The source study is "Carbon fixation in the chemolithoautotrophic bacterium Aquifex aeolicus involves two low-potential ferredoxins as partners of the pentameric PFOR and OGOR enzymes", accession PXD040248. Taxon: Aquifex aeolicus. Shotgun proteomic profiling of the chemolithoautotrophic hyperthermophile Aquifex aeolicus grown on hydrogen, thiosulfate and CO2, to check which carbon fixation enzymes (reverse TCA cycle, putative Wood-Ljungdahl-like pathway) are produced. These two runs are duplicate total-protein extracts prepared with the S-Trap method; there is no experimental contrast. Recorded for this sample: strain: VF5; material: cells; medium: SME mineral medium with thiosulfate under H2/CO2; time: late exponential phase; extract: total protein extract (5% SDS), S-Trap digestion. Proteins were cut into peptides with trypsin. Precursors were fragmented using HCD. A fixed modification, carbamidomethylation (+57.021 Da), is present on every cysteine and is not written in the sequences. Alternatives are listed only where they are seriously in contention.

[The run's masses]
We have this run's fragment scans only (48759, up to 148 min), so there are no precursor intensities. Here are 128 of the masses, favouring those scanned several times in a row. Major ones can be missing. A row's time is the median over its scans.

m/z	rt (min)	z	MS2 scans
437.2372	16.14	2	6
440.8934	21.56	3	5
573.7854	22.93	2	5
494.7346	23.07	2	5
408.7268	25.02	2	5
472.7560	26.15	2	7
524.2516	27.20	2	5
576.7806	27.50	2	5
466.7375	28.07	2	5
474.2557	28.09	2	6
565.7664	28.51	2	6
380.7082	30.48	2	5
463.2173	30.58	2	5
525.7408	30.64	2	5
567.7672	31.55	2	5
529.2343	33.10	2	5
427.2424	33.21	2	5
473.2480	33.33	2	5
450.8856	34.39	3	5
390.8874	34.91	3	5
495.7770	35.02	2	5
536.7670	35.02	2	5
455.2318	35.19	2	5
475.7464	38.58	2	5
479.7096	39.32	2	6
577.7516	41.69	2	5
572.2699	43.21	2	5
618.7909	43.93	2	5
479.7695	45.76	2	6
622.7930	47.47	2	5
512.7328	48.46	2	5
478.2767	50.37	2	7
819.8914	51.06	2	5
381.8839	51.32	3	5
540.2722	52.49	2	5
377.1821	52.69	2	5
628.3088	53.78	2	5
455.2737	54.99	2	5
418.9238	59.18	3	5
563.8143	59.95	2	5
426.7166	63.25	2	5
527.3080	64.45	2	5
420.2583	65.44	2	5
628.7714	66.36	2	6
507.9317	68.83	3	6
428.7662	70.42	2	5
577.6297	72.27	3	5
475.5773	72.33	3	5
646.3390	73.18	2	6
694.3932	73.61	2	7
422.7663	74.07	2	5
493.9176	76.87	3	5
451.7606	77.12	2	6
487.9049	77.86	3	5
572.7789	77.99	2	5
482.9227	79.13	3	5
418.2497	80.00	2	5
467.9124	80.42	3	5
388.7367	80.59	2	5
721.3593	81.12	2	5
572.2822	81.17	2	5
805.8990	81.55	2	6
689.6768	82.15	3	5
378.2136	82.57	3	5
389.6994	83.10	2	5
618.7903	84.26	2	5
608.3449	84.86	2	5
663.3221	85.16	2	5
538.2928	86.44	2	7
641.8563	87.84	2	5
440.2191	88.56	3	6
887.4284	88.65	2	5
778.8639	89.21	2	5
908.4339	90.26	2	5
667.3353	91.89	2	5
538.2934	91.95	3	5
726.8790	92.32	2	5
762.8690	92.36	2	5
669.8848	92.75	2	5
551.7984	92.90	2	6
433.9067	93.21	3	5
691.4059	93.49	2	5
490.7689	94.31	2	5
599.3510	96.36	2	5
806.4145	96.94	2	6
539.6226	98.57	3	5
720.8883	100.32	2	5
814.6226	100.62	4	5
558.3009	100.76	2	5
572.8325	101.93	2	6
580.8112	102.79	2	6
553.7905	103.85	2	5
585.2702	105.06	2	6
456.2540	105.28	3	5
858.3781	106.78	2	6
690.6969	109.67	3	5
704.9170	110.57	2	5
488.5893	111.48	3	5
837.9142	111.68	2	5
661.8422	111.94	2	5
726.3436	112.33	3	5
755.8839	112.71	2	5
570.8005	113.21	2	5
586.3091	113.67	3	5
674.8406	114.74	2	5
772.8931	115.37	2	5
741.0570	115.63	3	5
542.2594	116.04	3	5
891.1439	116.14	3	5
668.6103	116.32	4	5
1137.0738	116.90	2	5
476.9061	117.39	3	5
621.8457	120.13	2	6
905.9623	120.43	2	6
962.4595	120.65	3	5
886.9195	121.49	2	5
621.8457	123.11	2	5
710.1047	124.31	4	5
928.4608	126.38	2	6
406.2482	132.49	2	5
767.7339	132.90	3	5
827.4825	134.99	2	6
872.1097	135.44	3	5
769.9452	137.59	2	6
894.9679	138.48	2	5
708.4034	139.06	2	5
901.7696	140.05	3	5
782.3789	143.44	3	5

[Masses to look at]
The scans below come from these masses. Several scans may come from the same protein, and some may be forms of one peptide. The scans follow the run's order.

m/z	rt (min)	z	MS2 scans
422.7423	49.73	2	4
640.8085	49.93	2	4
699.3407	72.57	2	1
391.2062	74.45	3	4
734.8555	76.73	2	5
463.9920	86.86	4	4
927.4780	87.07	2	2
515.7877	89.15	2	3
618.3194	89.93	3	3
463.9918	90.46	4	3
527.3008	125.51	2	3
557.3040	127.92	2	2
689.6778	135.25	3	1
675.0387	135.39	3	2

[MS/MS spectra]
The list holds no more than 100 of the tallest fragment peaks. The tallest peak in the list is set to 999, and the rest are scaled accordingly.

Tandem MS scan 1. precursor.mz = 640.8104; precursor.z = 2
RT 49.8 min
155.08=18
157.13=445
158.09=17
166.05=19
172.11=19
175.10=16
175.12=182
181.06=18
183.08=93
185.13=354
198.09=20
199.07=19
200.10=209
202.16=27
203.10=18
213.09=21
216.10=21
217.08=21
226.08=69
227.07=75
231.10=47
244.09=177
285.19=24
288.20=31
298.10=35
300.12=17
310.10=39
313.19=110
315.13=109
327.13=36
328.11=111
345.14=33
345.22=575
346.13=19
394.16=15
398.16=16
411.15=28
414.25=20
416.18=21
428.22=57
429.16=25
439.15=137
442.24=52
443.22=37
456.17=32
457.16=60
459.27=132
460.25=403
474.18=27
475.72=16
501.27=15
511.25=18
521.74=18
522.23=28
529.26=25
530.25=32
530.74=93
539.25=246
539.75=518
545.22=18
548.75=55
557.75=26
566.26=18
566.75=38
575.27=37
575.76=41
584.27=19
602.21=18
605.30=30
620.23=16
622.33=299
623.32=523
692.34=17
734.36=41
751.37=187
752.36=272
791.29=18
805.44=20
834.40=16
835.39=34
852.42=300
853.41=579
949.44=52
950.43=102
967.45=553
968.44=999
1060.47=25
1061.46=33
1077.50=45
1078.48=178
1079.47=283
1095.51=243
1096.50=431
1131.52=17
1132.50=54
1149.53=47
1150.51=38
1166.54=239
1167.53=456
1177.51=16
Fragment annotation: y1-NH3 = 158.09, y1 = 175.12, a2 = 216.10, b2-H2O = 226.08, b2-NH3 = 227.07, b2 = 244.09, b3-NH3 = 298.10, b3 = 315.13, b4 = 428.22, b5-H2O = 539.25, y9-NH3++ = 575.27, y6-H2O = 835.39, y6 = 853.41, y9-NH3 = 1149.53
Suggested sequence: NEALEKEYER (0.90)
Source protein: Metallophosphoesterase TT1561-like domain-containing protein (aq_1956, O67769)

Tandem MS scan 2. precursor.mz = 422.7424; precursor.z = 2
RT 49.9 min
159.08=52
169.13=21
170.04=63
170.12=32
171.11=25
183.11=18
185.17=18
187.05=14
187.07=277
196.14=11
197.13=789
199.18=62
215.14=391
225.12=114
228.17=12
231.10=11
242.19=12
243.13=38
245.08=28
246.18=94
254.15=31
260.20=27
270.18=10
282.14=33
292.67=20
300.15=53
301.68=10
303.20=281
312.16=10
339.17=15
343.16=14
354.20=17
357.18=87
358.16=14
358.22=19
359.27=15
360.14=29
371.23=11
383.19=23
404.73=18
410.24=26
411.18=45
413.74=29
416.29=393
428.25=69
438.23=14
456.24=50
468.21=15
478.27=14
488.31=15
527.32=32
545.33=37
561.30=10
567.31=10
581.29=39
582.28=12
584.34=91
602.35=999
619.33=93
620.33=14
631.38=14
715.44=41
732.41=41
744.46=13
Fragment annotation: GE-CO internal = 159.08, IG internal = 171.11, GE internal = 187.07, a2 = 215.14, b2-H2O = 225.12, y2-H2O = 228.17, b2 = 243.13, y2 = 246.18, LGV internal = 270.18, b3-H2O = 282.14, y6-H2O++ = 292.67, b3 = 300.15, y6++ = 301.68, y3 = 303.20, GELG internal = 357.18, y7++ = 358.22, b4-H2O = 411.18, precursor-H2O++ = 413.74, y4 = 416.29, y5-H2O = 527.32, y5 = 545.33, b6-H2O = 581.29, y6-H2O = 584.34, y6 = 602.35, y7 = 715.44
Suggested sequence: EIGELGVK (0.99)
Source protein: Metallophosphoesterase TT1561-like domain-containing protein (aq_1956, O67769)

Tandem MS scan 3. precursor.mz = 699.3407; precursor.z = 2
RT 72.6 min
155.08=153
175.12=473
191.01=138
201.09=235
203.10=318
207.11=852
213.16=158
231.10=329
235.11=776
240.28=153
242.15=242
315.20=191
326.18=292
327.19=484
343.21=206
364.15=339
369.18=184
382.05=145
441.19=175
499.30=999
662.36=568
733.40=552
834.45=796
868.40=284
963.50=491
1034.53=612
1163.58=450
Fragment annotation: y1 = 175.12, EA internal = 201.09, ET-CO internal = 203.10, a2 = 207.11, ET internal = 231.10, b2 = 235.11, b3 = 364.15, y4 = 499.30, y5 = 662.36, y6 = 733.40, y7 = 834.45, y8 = 963.50, y9 = 1034.53, y10 = 1163.58
Suggested sequence: AYEAETAYPNIR (0.99)
Source protein: Metallophosphoesterase TT1561-like domain-containing protein (aq_1956, O67769)

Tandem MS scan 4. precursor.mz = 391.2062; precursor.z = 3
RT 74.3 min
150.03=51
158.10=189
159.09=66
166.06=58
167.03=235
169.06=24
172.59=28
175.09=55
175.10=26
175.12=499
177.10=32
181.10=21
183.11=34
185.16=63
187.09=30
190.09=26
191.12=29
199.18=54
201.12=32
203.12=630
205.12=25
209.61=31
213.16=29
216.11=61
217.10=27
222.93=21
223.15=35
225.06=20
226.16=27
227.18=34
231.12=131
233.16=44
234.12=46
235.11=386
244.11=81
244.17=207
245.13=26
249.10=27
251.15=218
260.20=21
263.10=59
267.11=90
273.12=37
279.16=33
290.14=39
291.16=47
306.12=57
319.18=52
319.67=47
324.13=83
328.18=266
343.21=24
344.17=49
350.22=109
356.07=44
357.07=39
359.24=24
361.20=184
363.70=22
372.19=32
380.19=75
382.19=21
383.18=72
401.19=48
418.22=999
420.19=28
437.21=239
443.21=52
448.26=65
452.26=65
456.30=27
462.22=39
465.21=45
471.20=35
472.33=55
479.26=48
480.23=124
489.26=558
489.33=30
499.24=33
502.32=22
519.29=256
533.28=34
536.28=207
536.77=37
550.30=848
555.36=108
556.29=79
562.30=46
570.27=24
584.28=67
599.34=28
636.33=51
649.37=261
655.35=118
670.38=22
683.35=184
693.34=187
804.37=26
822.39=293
Fragment annotation: Imm-W = 159.09, y2-NH3++ = 172.59, y1 = 175.12, y2++ = 181.10, a2 = 185.16, y3++ = 209.61, b2 = 213.16, y4++ = 245.13, HEG-H2O internal = 306.12, HEG internal = 324.13, y2-NH3 = 344.17, b3 = 350.22, y2 = 361.20, LHE internal = 380.19, y3-NH3 = 401.19, y3 = 418.22, LHEG internal = 437.21, FAGW internal = 462.22, HEGF internal = 471.20, b4 = 479.26, y8++ = 480.23, y4 = 489.26, b9++ = 499.24, b5 = 536.28, y9++ = 536.77, y5 = 636.33, a6 = 655.35, b6 = 683.35, y6 = 693.34, y7-H2O = 804.37, y7 = 822.39
Suggested sequence: VLHEGFAGWR (0.99)
Source protein: Metallophosphoesterase TT1561-like domain-containing protein (aq_1956, O67769)

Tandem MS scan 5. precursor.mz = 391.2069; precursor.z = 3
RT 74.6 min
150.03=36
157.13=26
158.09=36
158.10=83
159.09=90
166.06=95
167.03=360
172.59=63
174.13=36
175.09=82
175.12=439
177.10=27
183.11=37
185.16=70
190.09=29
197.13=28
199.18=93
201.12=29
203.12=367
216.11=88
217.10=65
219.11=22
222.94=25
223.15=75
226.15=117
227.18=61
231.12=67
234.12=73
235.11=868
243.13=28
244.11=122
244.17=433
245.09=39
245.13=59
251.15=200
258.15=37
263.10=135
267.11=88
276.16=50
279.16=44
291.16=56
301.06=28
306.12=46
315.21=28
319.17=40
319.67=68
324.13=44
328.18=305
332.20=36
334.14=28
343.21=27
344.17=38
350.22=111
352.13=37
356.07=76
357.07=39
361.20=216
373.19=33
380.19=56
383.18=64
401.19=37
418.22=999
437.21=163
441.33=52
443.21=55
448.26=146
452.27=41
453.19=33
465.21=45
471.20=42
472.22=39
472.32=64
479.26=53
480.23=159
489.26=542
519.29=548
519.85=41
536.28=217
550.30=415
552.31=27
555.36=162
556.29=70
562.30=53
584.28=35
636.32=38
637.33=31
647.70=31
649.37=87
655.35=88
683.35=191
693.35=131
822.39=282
Same precursor as scan 4 and at about the same time. Recurring here: scan 4's y2, y3, y4, y4++, y5, y6, y7 and y8++.
Fragment annotation: y1-NH3 = 158.09, Imm-W = 159.09, y2-NH3++ = 172.59, y1 = 175.12, a2 = 185.16, y4++ = 245.13, HEG-H2O internal = 306.12, HEG internal = 324.13, b3-H2O = 332.20, EGF internal = 334.14, y2-NH3 = 344.17, b3 = 350.22, y2 = 361.20, LHE internal = 380.19, y3-NH3 = 401.19, y3 = 418.22, LHEG internal = 437.21, HEGF internal = 471.20, b4 = 479.26, y8++ = 480.23, y4 = 489.26, b5 = 536.28, y5 = 636.32, b6 = 683.35, y6 = 693.35, y7 = 822.39
Suggested sequence: VLHEGFAGWR (0.99)
Source protein: Metallophosphoesterase TT1561-like domain-containing protein (aq_1956, O67769)

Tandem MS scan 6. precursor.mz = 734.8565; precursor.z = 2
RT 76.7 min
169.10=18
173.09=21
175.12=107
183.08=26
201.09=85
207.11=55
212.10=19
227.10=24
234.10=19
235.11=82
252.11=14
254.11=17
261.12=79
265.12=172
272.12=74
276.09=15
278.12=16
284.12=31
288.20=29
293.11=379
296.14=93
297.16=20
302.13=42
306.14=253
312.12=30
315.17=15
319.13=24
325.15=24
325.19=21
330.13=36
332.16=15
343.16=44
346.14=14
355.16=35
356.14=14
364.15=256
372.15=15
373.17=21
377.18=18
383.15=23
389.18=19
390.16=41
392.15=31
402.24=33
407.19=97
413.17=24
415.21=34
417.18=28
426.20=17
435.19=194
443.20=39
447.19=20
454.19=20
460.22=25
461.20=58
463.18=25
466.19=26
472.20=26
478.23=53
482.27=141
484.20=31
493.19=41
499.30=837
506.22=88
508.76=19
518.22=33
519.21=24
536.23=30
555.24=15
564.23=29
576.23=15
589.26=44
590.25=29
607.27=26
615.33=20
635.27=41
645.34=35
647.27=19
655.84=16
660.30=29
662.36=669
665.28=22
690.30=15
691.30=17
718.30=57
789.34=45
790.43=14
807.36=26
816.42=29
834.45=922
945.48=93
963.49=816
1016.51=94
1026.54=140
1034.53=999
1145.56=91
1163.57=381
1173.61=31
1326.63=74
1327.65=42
Compared with scan 3, this peptide measures about 71.03 Da heavier. Shared peaks include that scan's y1, y4, y5, y7, y8, y9 and y10. Moved by the same mass: scan 3's b2 to 306.14 (b3 here), b3 to 435.19 (b4 here).
Fragment annotation: TA internal = 173.09, y1 = 175.12, EA-H2O internal = 183.08, EA internal = 201.09, AY-CO internal = 207.11, PN internal = 212.10, AY internal = 235.11, YP internal = 261.12, YE-CO internal = 265.12, AET-H2O internal = 284.12, y2 = 288.20, YE internal = 293.11, AET internal = 302.13, b3 = 306.14, EAE-H2O internal = 312.12, PNI internal = 325.19, EAE internal = 330.13, AYP internal = 332.16, AYE-H2O internal = 346.14, AYE internal = 364.15, AETA internal = 373.17, y3 = 402.24, a4 = 407.19, b4-H2O = 417.18, b4 = 435.19, a5 = 478.23, y4-NH3 = 482.27, YEAE internal = 493.19, y4 = 499.30, b5 = 506.22, y9-H2O++ = 508.76, a6 = 607.27, b6 = 635.27, y5-NH3 = 645.34, y5 = 662.36, b7-H2O = 718.30, b8-H2O = 789.34, b8 = 807.36, y7 = 834.45, y8-H2O = 945.48, y8 = 963.49, y9-H2O = 1016.51, y9 = 1034.53, y10-H2O = 1145.56, y10 = 1163.57, y11 = 1326.63
Suggested sequence: AAYEAETAYPNIR (0.99)
Source protein: Metallophosphoesterase TT1561-like domain-containing protein (aq_1956, O67769)

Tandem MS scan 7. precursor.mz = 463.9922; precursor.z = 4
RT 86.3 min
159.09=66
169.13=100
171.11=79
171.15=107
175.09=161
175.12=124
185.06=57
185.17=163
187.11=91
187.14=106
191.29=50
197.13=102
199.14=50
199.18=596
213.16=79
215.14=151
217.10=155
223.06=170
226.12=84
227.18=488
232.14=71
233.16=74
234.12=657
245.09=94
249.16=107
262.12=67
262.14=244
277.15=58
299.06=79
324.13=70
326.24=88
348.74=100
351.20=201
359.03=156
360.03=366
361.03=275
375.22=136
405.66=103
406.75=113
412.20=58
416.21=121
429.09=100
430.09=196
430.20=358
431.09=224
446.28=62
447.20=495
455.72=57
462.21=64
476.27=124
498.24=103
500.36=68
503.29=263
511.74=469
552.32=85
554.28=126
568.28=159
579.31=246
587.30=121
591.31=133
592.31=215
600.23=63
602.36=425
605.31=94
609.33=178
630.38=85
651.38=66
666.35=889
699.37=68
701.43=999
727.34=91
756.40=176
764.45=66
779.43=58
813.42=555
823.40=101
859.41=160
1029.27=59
Fragment annotation: a2 = 185.17, b2 = 213.16, y2 = 262.14, y3 = 375.22, b7++ = 430.20, y4 = 476.27, b8++ = 511.74, b9++ = 568.28, y5-H2O = 587.30, y5 = 605.31, b7 = 859.41
Suggested sequence: VIHENEHYIIETLDK (0.99)
Source protein: Metallophosphoesterase TT1561-like domain-containing protein (aq_1956, O67769)
Probable co-eluting peptide: NFSDLGFK (2+, m/z 464.23): y3 = 351.20, y5 = 579.31, y6 = 666.35, y7 = 813.42

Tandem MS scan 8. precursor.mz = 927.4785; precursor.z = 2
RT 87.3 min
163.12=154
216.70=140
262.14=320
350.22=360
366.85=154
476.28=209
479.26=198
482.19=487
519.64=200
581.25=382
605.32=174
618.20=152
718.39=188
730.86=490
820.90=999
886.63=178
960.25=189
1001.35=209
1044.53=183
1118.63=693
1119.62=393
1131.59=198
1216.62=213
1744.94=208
Fragment annotation: y2 = 262.14, b3 = 350.22, y4 = 476.28, b4 = 479.26, y5 = 605.32, y6 = 718.39, b12-H2O++ = 730.86, y13++ = 820.90, y9 = 1131.59
Suggested sequence: VIHENEHYIIETLDK with an M+1 precursor (0.99)
Source protein: Metallophosphoesterase TT1561-like domain-containing protein (aq_1956, O67769)

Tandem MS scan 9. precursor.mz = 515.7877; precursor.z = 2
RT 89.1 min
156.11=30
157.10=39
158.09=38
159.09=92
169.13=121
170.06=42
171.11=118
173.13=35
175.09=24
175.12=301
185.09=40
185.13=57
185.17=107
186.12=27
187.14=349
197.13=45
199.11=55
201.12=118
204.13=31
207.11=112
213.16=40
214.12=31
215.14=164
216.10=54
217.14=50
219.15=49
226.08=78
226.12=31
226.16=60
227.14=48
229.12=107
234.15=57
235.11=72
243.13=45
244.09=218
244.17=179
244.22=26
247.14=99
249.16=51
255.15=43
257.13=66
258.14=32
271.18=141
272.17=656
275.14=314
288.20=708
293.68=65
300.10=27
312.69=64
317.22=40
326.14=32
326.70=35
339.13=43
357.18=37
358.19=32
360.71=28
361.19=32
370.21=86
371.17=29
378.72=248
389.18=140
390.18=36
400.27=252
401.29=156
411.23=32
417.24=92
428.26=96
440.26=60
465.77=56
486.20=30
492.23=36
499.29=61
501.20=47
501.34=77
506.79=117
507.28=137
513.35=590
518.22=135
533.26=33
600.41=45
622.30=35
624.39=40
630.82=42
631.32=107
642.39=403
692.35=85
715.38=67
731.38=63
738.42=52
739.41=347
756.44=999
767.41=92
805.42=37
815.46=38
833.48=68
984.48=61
Fragment annotation: y1-NH3 = 158.09, y1 = 175.12, VN-CO internal = 186.12, VN internal = 214.12, EL-CO internal = 215.14, NE-CO internal = 216.10, NE-H2O internal = 226.08, KP internal = 226.16, EL internal = 243.13, NE internal = 244.09, a2 = 247.14, y2-NH3 = 255.15, b2-H2O = 257.13, y2 = 272.17, b2 = 275.14, y5-H2O++ = 312.69, NEL internal = 357.18, y6-NH3++ = 370.21, b3-H2O = 371.17, y6++ = 378.72, b3 = 389.18, y3 = 400.27, y7++ = 428.26, b4-NH3 = 501.20, precursor-H2O++ = 506.79, precursor-NH3++ = 507.28, y4 = 513.35, b4 = 518.22, y5-H2O = 624.39, y5 = 642.39, y6-H2O = 738.42, y6-NH3 = 739.41, y6 = 756.44
Suggested sequence: (+27.99)-FVNELKPR (0.85) or something unlisted (0.15)
Source protein: Metallophosphoesterase TT1561-like domain-containing protein (aq_1956, O67769)

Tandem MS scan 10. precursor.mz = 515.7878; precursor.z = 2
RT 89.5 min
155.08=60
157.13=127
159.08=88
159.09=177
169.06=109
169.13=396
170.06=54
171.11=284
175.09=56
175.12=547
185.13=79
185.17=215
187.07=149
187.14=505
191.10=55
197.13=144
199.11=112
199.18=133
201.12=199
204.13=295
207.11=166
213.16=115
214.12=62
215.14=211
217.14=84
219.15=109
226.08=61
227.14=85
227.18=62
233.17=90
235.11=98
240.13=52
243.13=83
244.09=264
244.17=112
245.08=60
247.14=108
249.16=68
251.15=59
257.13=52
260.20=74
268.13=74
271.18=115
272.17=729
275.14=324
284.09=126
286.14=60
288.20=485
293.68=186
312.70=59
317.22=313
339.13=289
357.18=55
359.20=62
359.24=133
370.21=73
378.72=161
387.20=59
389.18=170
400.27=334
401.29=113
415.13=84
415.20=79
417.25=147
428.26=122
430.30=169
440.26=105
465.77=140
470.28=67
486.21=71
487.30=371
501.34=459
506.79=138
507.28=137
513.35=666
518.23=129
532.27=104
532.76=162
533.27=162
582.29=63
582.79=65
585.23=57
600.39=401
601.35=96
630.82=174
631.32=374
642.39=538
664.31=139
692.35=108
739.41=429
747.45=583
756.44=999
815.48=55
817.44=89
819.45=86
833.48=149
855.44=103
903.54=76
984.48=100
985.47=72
Same precursor as scan 9 and at about the same time. Shared peaks include that scan's y1, y2, y3, y4, y5, y6, y6++ and y7++.
Fragment annotation: y1 = 175.12, a2 = 247.14, b2-H2O = 257.13, y2 = 272.17, b2 = 275.14, y5-H2O++ = 312.70, NEL internal = 357.18, y6-NH3++ = 370.21, y6++ = 378.72, b3 = 389.18, y3 = 400.27, y7++ = 428.26, precursor-H2O++ = 506.79, precursor-NH3++ = 507.28, y4 = 513.35, b4 = 518.23, b5 = 631.32, y5 = 642.39, y6-NH3 = 739.41, y6 = 756.44
Suggested sequence: (+27.99)-FVNELKPR (0.85) or something unlisted (0.15)
Source protein: Metallophosphoesterase TT1561-like domain-containing protein (aq_1956, O67769)

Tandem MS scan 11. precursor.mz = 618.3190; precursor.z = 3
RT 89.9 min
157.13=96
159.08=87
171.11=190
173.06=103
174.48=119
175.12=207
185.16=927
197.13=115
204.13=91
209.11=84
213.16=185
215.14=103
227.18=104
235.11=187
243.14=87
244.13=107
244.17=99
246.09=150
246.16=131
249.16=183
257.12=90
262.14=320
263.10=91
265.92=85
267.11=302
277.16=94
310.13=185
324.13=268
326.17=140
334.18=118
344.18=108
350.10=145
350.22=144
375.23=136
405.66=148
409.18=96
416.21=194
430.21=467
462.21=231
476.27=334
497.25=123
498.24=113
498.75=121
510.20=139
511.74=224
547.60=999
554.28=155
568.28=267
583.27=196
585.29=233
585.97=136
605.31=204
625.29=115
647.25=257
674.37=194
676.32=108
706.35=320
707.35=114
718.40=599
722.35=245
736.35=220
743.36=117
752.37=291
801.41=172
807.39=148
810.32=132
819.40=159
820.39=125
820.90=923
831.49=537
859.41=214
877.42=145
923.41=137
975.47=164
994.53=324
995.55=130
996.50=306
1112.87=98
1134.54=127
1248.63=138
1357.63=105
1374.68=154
Same neutral mass as scan 7, at another charge, but 4 min later. The peaks in common include that scan's b7, b7++, b8++, b9++, y2, y3, y4 and y5.
Fragment annotation: a2 = 185.16, TL-H2O internal = 197.13, b2 = 213.16, TL internal = 215.14, II internal = 227.18, IE internal = 243.14, y2-H2O = 244.13, y2 = 262.14, HE internal = 267.11, IET-H2O internal = 326.17, IET internal = 344.18, b3 = 350.22, y3 = 375.23, b7++ = 430.21, y4 = 476.27, HENE internal = 510.20, b8++ = 511.74, y13+++ = 547.60, b9++ = 568.28, y14+++ = 585.29, y5 = 605.31, y6 = 718.40, b6 = 722.35, y12-H2O++ = 743.36, y12++ = 752.37, y13++ = 820.90, y7 = 831.49, b7 = 859.41, b10 = 1248.63, y11 = 1374.68
Suggested sequence: VIHENEHYIIETLDK (0.99)
Source protein: Metallophosphoesterase TT1561-like domain-containing protein (aq_1956, O67769)

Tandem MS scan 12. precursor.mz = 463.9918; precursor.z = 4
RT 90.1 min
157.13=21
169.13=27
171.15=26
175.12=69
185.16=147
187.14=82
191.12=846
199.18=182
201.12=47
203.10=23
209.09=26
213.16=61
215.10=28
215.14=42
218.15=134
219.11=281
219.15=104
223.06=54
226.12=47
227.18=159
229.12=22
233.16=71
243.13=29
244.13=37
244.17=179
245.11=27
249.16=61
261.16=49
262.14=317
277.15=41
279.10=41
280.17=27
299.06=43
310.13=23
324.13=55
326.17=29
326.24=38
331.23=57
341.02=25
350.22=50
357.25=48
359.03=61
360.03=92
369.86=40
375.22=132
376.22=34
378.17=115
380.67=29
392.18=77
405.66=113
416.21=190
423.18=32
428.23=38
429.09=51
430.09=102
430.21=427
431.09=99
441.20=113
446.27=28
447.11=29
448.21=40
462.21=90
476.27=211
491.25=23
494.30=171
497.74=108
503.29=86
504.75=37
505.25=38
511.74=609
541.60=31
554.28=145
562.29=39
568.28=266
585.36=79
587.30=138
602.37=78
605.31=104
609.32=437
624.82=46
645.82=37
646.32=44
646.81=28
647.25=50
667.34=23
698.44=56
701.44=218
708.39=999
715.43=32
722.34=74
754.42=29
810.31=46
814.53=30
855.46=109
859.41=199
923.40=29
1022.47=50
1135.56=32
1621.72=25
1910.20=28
The same precursor as scan 7, but 4 min later. Recurring here: scan 7's b7, b7++, b8++, b9++, y2, y3, y4 and y5.
Fragment annotation: a2 = 185.16, b2 = 213.16, y2-H2O = 244.13, y2-NH3 = 245.11, y2 = 262.14, b3 = 350.22, y3 = 375.22, b7++ = 430.21, y4 = 476.27, b8++ = 511.74, b9++ = 568.28, y5-H2O = 587.30, y5 = 605.31, b10++ = 624.82, b6 = 722.34, b7 = 859.41, b8 = 1022.47, b9 = 1135.56
Suggested sequence: VIHENEHYIIETLDK (0.99)
Source protein: Metallophosphoesterase TT1561-like domain-containing protein (aq_1956, O67769)

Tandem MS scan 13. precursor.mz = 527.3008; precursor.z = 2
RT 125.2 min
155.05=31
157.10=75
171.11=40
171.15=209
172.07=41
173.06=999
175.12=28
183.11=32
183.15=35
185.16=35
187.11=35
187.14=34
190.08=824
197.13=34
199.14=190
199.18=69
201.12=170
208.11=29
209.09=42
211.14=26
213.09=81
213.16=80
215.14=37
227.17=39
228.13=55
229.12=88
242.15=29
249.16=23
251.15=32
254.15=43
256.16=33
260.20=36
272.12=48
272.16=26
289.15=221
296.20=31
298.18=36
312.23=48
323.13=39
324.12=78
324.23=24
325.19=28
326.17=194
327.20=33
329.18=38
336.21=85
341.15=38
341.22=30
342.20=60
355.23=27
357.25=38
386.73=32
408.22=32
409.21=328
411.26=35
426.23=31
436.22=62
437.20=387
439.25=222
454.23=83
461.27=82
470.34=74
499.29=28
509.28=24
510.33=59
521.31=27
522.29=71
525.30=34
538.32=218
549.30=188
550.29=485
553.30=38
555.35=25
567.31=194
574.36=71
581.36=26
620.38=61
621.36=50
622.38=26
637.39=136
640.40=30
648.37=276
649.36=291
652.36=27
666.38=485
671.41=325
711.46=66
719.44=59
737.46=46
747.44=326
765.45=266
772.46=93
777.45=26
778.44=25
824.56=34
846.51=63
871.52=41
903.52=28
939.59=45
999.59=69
Fragment annotation: VG internal = 157.10, VV-CO internal = 171.15, y2-H2O = 172.07, y2-NH3 = 173.06, LV-CO internal = 185.16, y2 = 190.08, VV internal = 199.14, IL-CO internal = 199.18, DI-CO internal = 201.12, b2-H2O = 208.11, b2-NH3 = 209.09, PD internal = 213.09, LV internal = 213.16, IL internal = 227.17, DI internal = 229.12, VVG internal = 256.16, y3-NH3 = 272.12, y3 = 289.15, LVV internal = 312.23, b3-H2O = 323.13, b3-NH3 = 324.12, PDI internal = 326.17, b3 = 341.15, DIL internal = 342.20, VVVG internal = 355.23, a4 = 426.23, b4-H2O = 436.22, b4-NH3 = 437.20, PDIL internal = 439.25, b4 = 454.23, PDILV internal = 538.32, b5-H2O = 549.30, b5-NH3 = 550.29, b5 = 567.31, PDILVV internal = 637.39, b6-H2O = 648.37, b6-NH3 = 649.36, b6 = 666.38, a7 = 737.46, b7-H2O = 747.44, b7 = 765.45, b8-H2O = 846.51, b9-H2O = 903.52
Suggested sequence: QPDILVVVGN (0.99)
Source protein: Metallophosphoesterase TT1561-like domain-containing protein (aq_1956, O67769)

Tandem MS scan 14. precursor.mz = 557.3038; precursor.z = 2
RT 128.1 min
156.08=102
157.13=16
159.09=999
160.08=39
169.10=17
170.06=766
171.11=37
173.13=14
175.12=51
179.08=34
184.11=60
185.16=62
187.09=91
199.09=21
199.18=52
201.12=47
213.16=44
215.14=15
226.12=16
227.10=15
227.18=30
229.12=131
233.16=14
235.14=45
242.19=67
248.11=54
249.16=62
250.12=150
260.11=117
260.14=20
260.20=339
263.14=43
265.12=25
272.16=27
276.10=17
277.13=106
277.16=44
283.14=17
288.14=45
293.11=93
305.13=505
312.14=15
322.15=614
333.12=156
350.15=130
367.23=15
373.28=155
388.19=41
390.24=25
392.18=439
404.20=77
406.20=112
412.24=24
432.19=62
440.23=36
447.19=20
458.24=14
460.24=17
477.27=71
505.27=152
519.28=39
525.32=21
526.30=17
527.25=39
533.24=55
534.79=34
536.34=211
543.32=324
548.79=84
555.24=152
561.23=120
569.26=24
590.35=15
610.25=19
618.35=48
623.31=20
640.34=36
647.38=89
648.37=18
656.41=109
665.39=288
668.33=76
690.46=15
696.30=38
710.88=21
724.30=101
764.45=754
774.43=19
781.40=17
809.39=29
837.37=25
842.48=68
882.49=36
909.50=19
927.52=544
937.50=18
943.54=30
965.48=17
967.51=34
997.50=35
Fragment annotation: Imm-W = 159.09, IL-CO internal = 199.18, VE-CO internal = 201.12, IL internal = 227.18, VE internal = 229.12, YV-CO internal = 235.14, y2-H2O = 242.19, YI-CO internal = 249.16, y2 = 260.20, YV internal = 263.14, EY-CO internal = 265.12, YI internal = 277.16, EY internal = 293.11, a2 = 322.15, b2 = 350.15, y3 = 373.28, EYI-H2O internal = 388.19, YIL internal = 390.24, YVE internal = 392.18, EYI internal = 406.20, VEYI internal = 505.27, EYIL internal = 519.28, y4 = 536.34, precursor-NH3++ = 548.79, YVEY internal = 555.24, y5-H2O = 647.38, y5 = 665.39, y6 = 764.45, y7-H2O = 909.50, y7 = 927.52
Suggested sequence: WYVEYILK (0.99)
Source protein: Metallophosphoesterase TT1561-like domain-containing protein (aq_1956, O67769)

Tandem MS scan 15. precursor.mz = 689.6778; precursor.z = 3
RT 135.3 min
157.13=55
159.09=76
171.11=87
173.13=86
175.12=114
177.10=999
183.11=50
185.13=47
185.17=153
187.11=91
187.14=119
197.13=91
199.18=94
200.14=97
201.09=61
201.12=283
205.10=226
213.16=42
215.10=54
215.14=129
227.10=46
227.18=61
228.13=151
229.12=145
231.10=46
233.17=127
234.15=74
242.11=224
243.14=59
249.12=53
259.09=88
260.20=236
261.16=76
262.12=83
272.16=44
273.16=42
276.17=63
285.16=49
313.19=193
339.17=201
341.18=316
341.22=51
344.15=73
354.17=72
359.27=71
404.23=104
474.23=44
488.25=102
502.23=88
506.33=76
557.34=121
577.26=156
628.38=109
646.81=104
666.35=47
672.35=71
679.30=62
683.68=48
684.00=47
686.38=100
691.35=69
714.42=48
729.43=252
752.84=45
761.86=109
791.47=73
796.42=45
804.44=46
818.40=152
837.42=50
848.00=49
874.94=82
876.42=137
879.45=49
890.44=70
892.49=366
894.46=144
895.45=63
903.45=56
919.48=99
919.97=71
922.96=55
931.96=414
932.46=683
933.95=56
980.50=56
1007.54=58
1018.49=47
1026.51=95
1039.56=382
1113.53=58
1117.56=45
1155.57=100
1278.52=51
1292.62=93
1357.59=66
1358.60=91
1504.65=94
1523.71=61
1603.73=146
Fragment annotation: a2 = 177.10, b2 = 205.10, GGL internal = 228.13, y2 = 260.20, b3 = 262.12, GGLL internal = 341.22, y3 = 359.27, y4 = 506.33, y10++ = 646.81, precursor-H2O+++ = 683.68, precursor-NH3+++ = 684.00, y12-H2O++ = 752.84, y12++ = 761.86, y13++ = 818.40, y14++ = 874.94, y7 = 879.45, b9-H2O = 894.46, y15++ = 903.45, y16-H2O++ = 922.96, y16++ = 931.96, y16++ isotope = 932.46, y8 = 1026.51, y9 = 1155.57, y10 = 1292.62
Suggested sequence: GFGGLLTEHEFEEDFVLK (0.90)
Source protein: Metallophosphoesterase TT1561-like domain-containing protein (aq_1956, O67769)

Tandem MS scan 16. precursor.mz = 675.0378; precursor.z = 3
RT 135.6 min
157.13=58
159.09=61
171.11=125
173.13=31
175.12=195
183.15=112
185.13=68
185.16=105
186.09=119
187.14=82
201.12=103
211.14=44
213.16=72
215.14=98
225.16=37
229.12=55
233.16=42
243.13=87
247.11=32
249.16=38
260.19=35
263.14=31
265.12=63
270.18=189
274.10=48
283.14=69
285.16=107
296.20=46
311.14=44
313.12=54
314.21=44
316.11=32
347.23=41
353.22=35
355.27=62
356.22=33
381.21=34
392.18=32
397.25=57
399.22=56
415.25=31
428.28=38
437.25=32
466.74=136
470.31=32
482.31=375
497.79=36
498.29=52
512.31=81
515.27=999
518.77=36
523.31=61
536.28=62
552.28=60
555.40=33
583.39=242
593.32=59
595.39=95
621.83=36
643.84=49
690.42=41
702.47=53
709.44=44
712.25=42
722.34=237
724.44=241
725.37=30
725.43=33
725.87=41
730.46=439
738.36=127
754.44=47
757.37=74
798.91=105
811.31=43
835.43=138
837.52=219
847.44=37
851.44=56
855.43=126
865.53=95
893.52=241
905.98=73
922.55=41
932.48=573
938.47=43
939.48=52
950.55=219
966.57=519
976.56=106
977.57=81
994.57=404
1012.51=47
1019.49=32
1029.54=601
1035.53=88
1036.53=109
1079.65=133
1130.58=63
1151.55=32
Fragment annotation: IG internal = 171.11, VT-CO internal = 173.13, y1 = 175.12, PI-CO internal = 183.15, LV-CO internal = 185.16, TI-CO internal = 187.14, VT internal = 201.12, PI internal = 211.14, LV internal = 213.16, TI internal = 215.14, YT-H2O internal = 247.11, YT internal = 265.12, FY-CO internal = 283.14, LVT-H2O internal = 296.20, FY internal = 311.14, LVT internal = 314.21, y8++ = 466.74, b4 = 470.31, b8++ = 497.79, y9++ = 515.27, y4 = 536.28, a5 = 555.40, b5 = 583.39, a6 = 702.47, y6 = 722.34, b6 = 730.46, y7 = 835.43, a7 = 865.53, b7 = 893.52, y8 = 932.48, b8-H2O = 976.56, b8 = 994.57, y9-NH3 = 1012.51, y9 = 1029.54, y10 = 1130.58
Suggested sequence: RLVTIFYTPPIGEFVDR (0.99)
Source protein: Metallophosphoesterase TT1561-like domain-containing protein (aq_1956, O67769)

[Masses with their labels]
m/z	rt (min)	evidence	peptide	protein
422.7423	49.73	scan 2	EIGELGVK	Metallophosphoesterase TT1561-like domain-containing protein (O67769)
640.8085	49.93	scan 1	NEALEKEYER	Metallophosphoesterase TT1561-like domain-containing protein (O67769)
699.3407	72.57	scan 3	AYEAETAYPNIR	Metallophosphoesterase TT1561-like domain-containing protein (O67769)
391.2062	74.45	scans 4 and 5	VLHEGFAGWR	Metallophosphoesterase TT1561-like domain-containing protein (O67769)
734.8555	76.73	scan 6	AAYEAETAYPNIR	Metallophosphoesterase TT1561-like domain-containing protein (O67769)
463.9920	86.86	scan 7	VIHENEHYIIETLDK	Metallophosphoesterase TT1561-like domain-containing protein (O67769)
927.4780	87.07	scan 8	VIHENEHYIIETLDK with an M+1 precursor	Metallophosphoesterase TT1561-like domain-containing protein (O67769)
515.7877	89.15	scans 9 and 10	(+27.99)-FVNELKPR	Metallophosphoesterase TT1561-like domain-containing protein (O67769)
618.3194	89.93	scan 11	VIHENEHYIIETLDK	Metallophosphoesterase TT1561-like domain-containing protein (O67769)
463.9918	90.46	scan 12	VIHENEHYIIETLDK	Metallophosphoesterase TT1561-like domain-containing protein (O67769)
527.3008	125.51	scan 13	QPDILVVVGN	Metallophosphoesterase TT1561-like domain-containing protein (O67769)
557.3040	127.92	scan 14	WYVEYILK	Metallophosphoesterase TT1561-like domain-containing protein (O67769)
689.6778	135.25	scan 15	GFGGLLTEHEFEEDFVLK	Metallophosphoesterase TT1561-like domain-containing protein (O67769)
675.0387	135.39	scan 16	RLVTIFYTPPIGEFVDR	Metallophosphoesterase TT1561-like domain-containing protein (O67769)

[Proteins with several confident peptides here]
- Scans 1, 2, 3, 4, 5, 6, 7, 8, 9, 10, 11, 12, 13, 14, 15 and 16: 11 peptides of Metallophosphoesterase TT1561-like domain-containing protein (aq_1956, O67769). These scans cover residues 32-41, 45-54, 66-80, 84-91, 109-131, 138-155 and 159-191 of its 260 residues.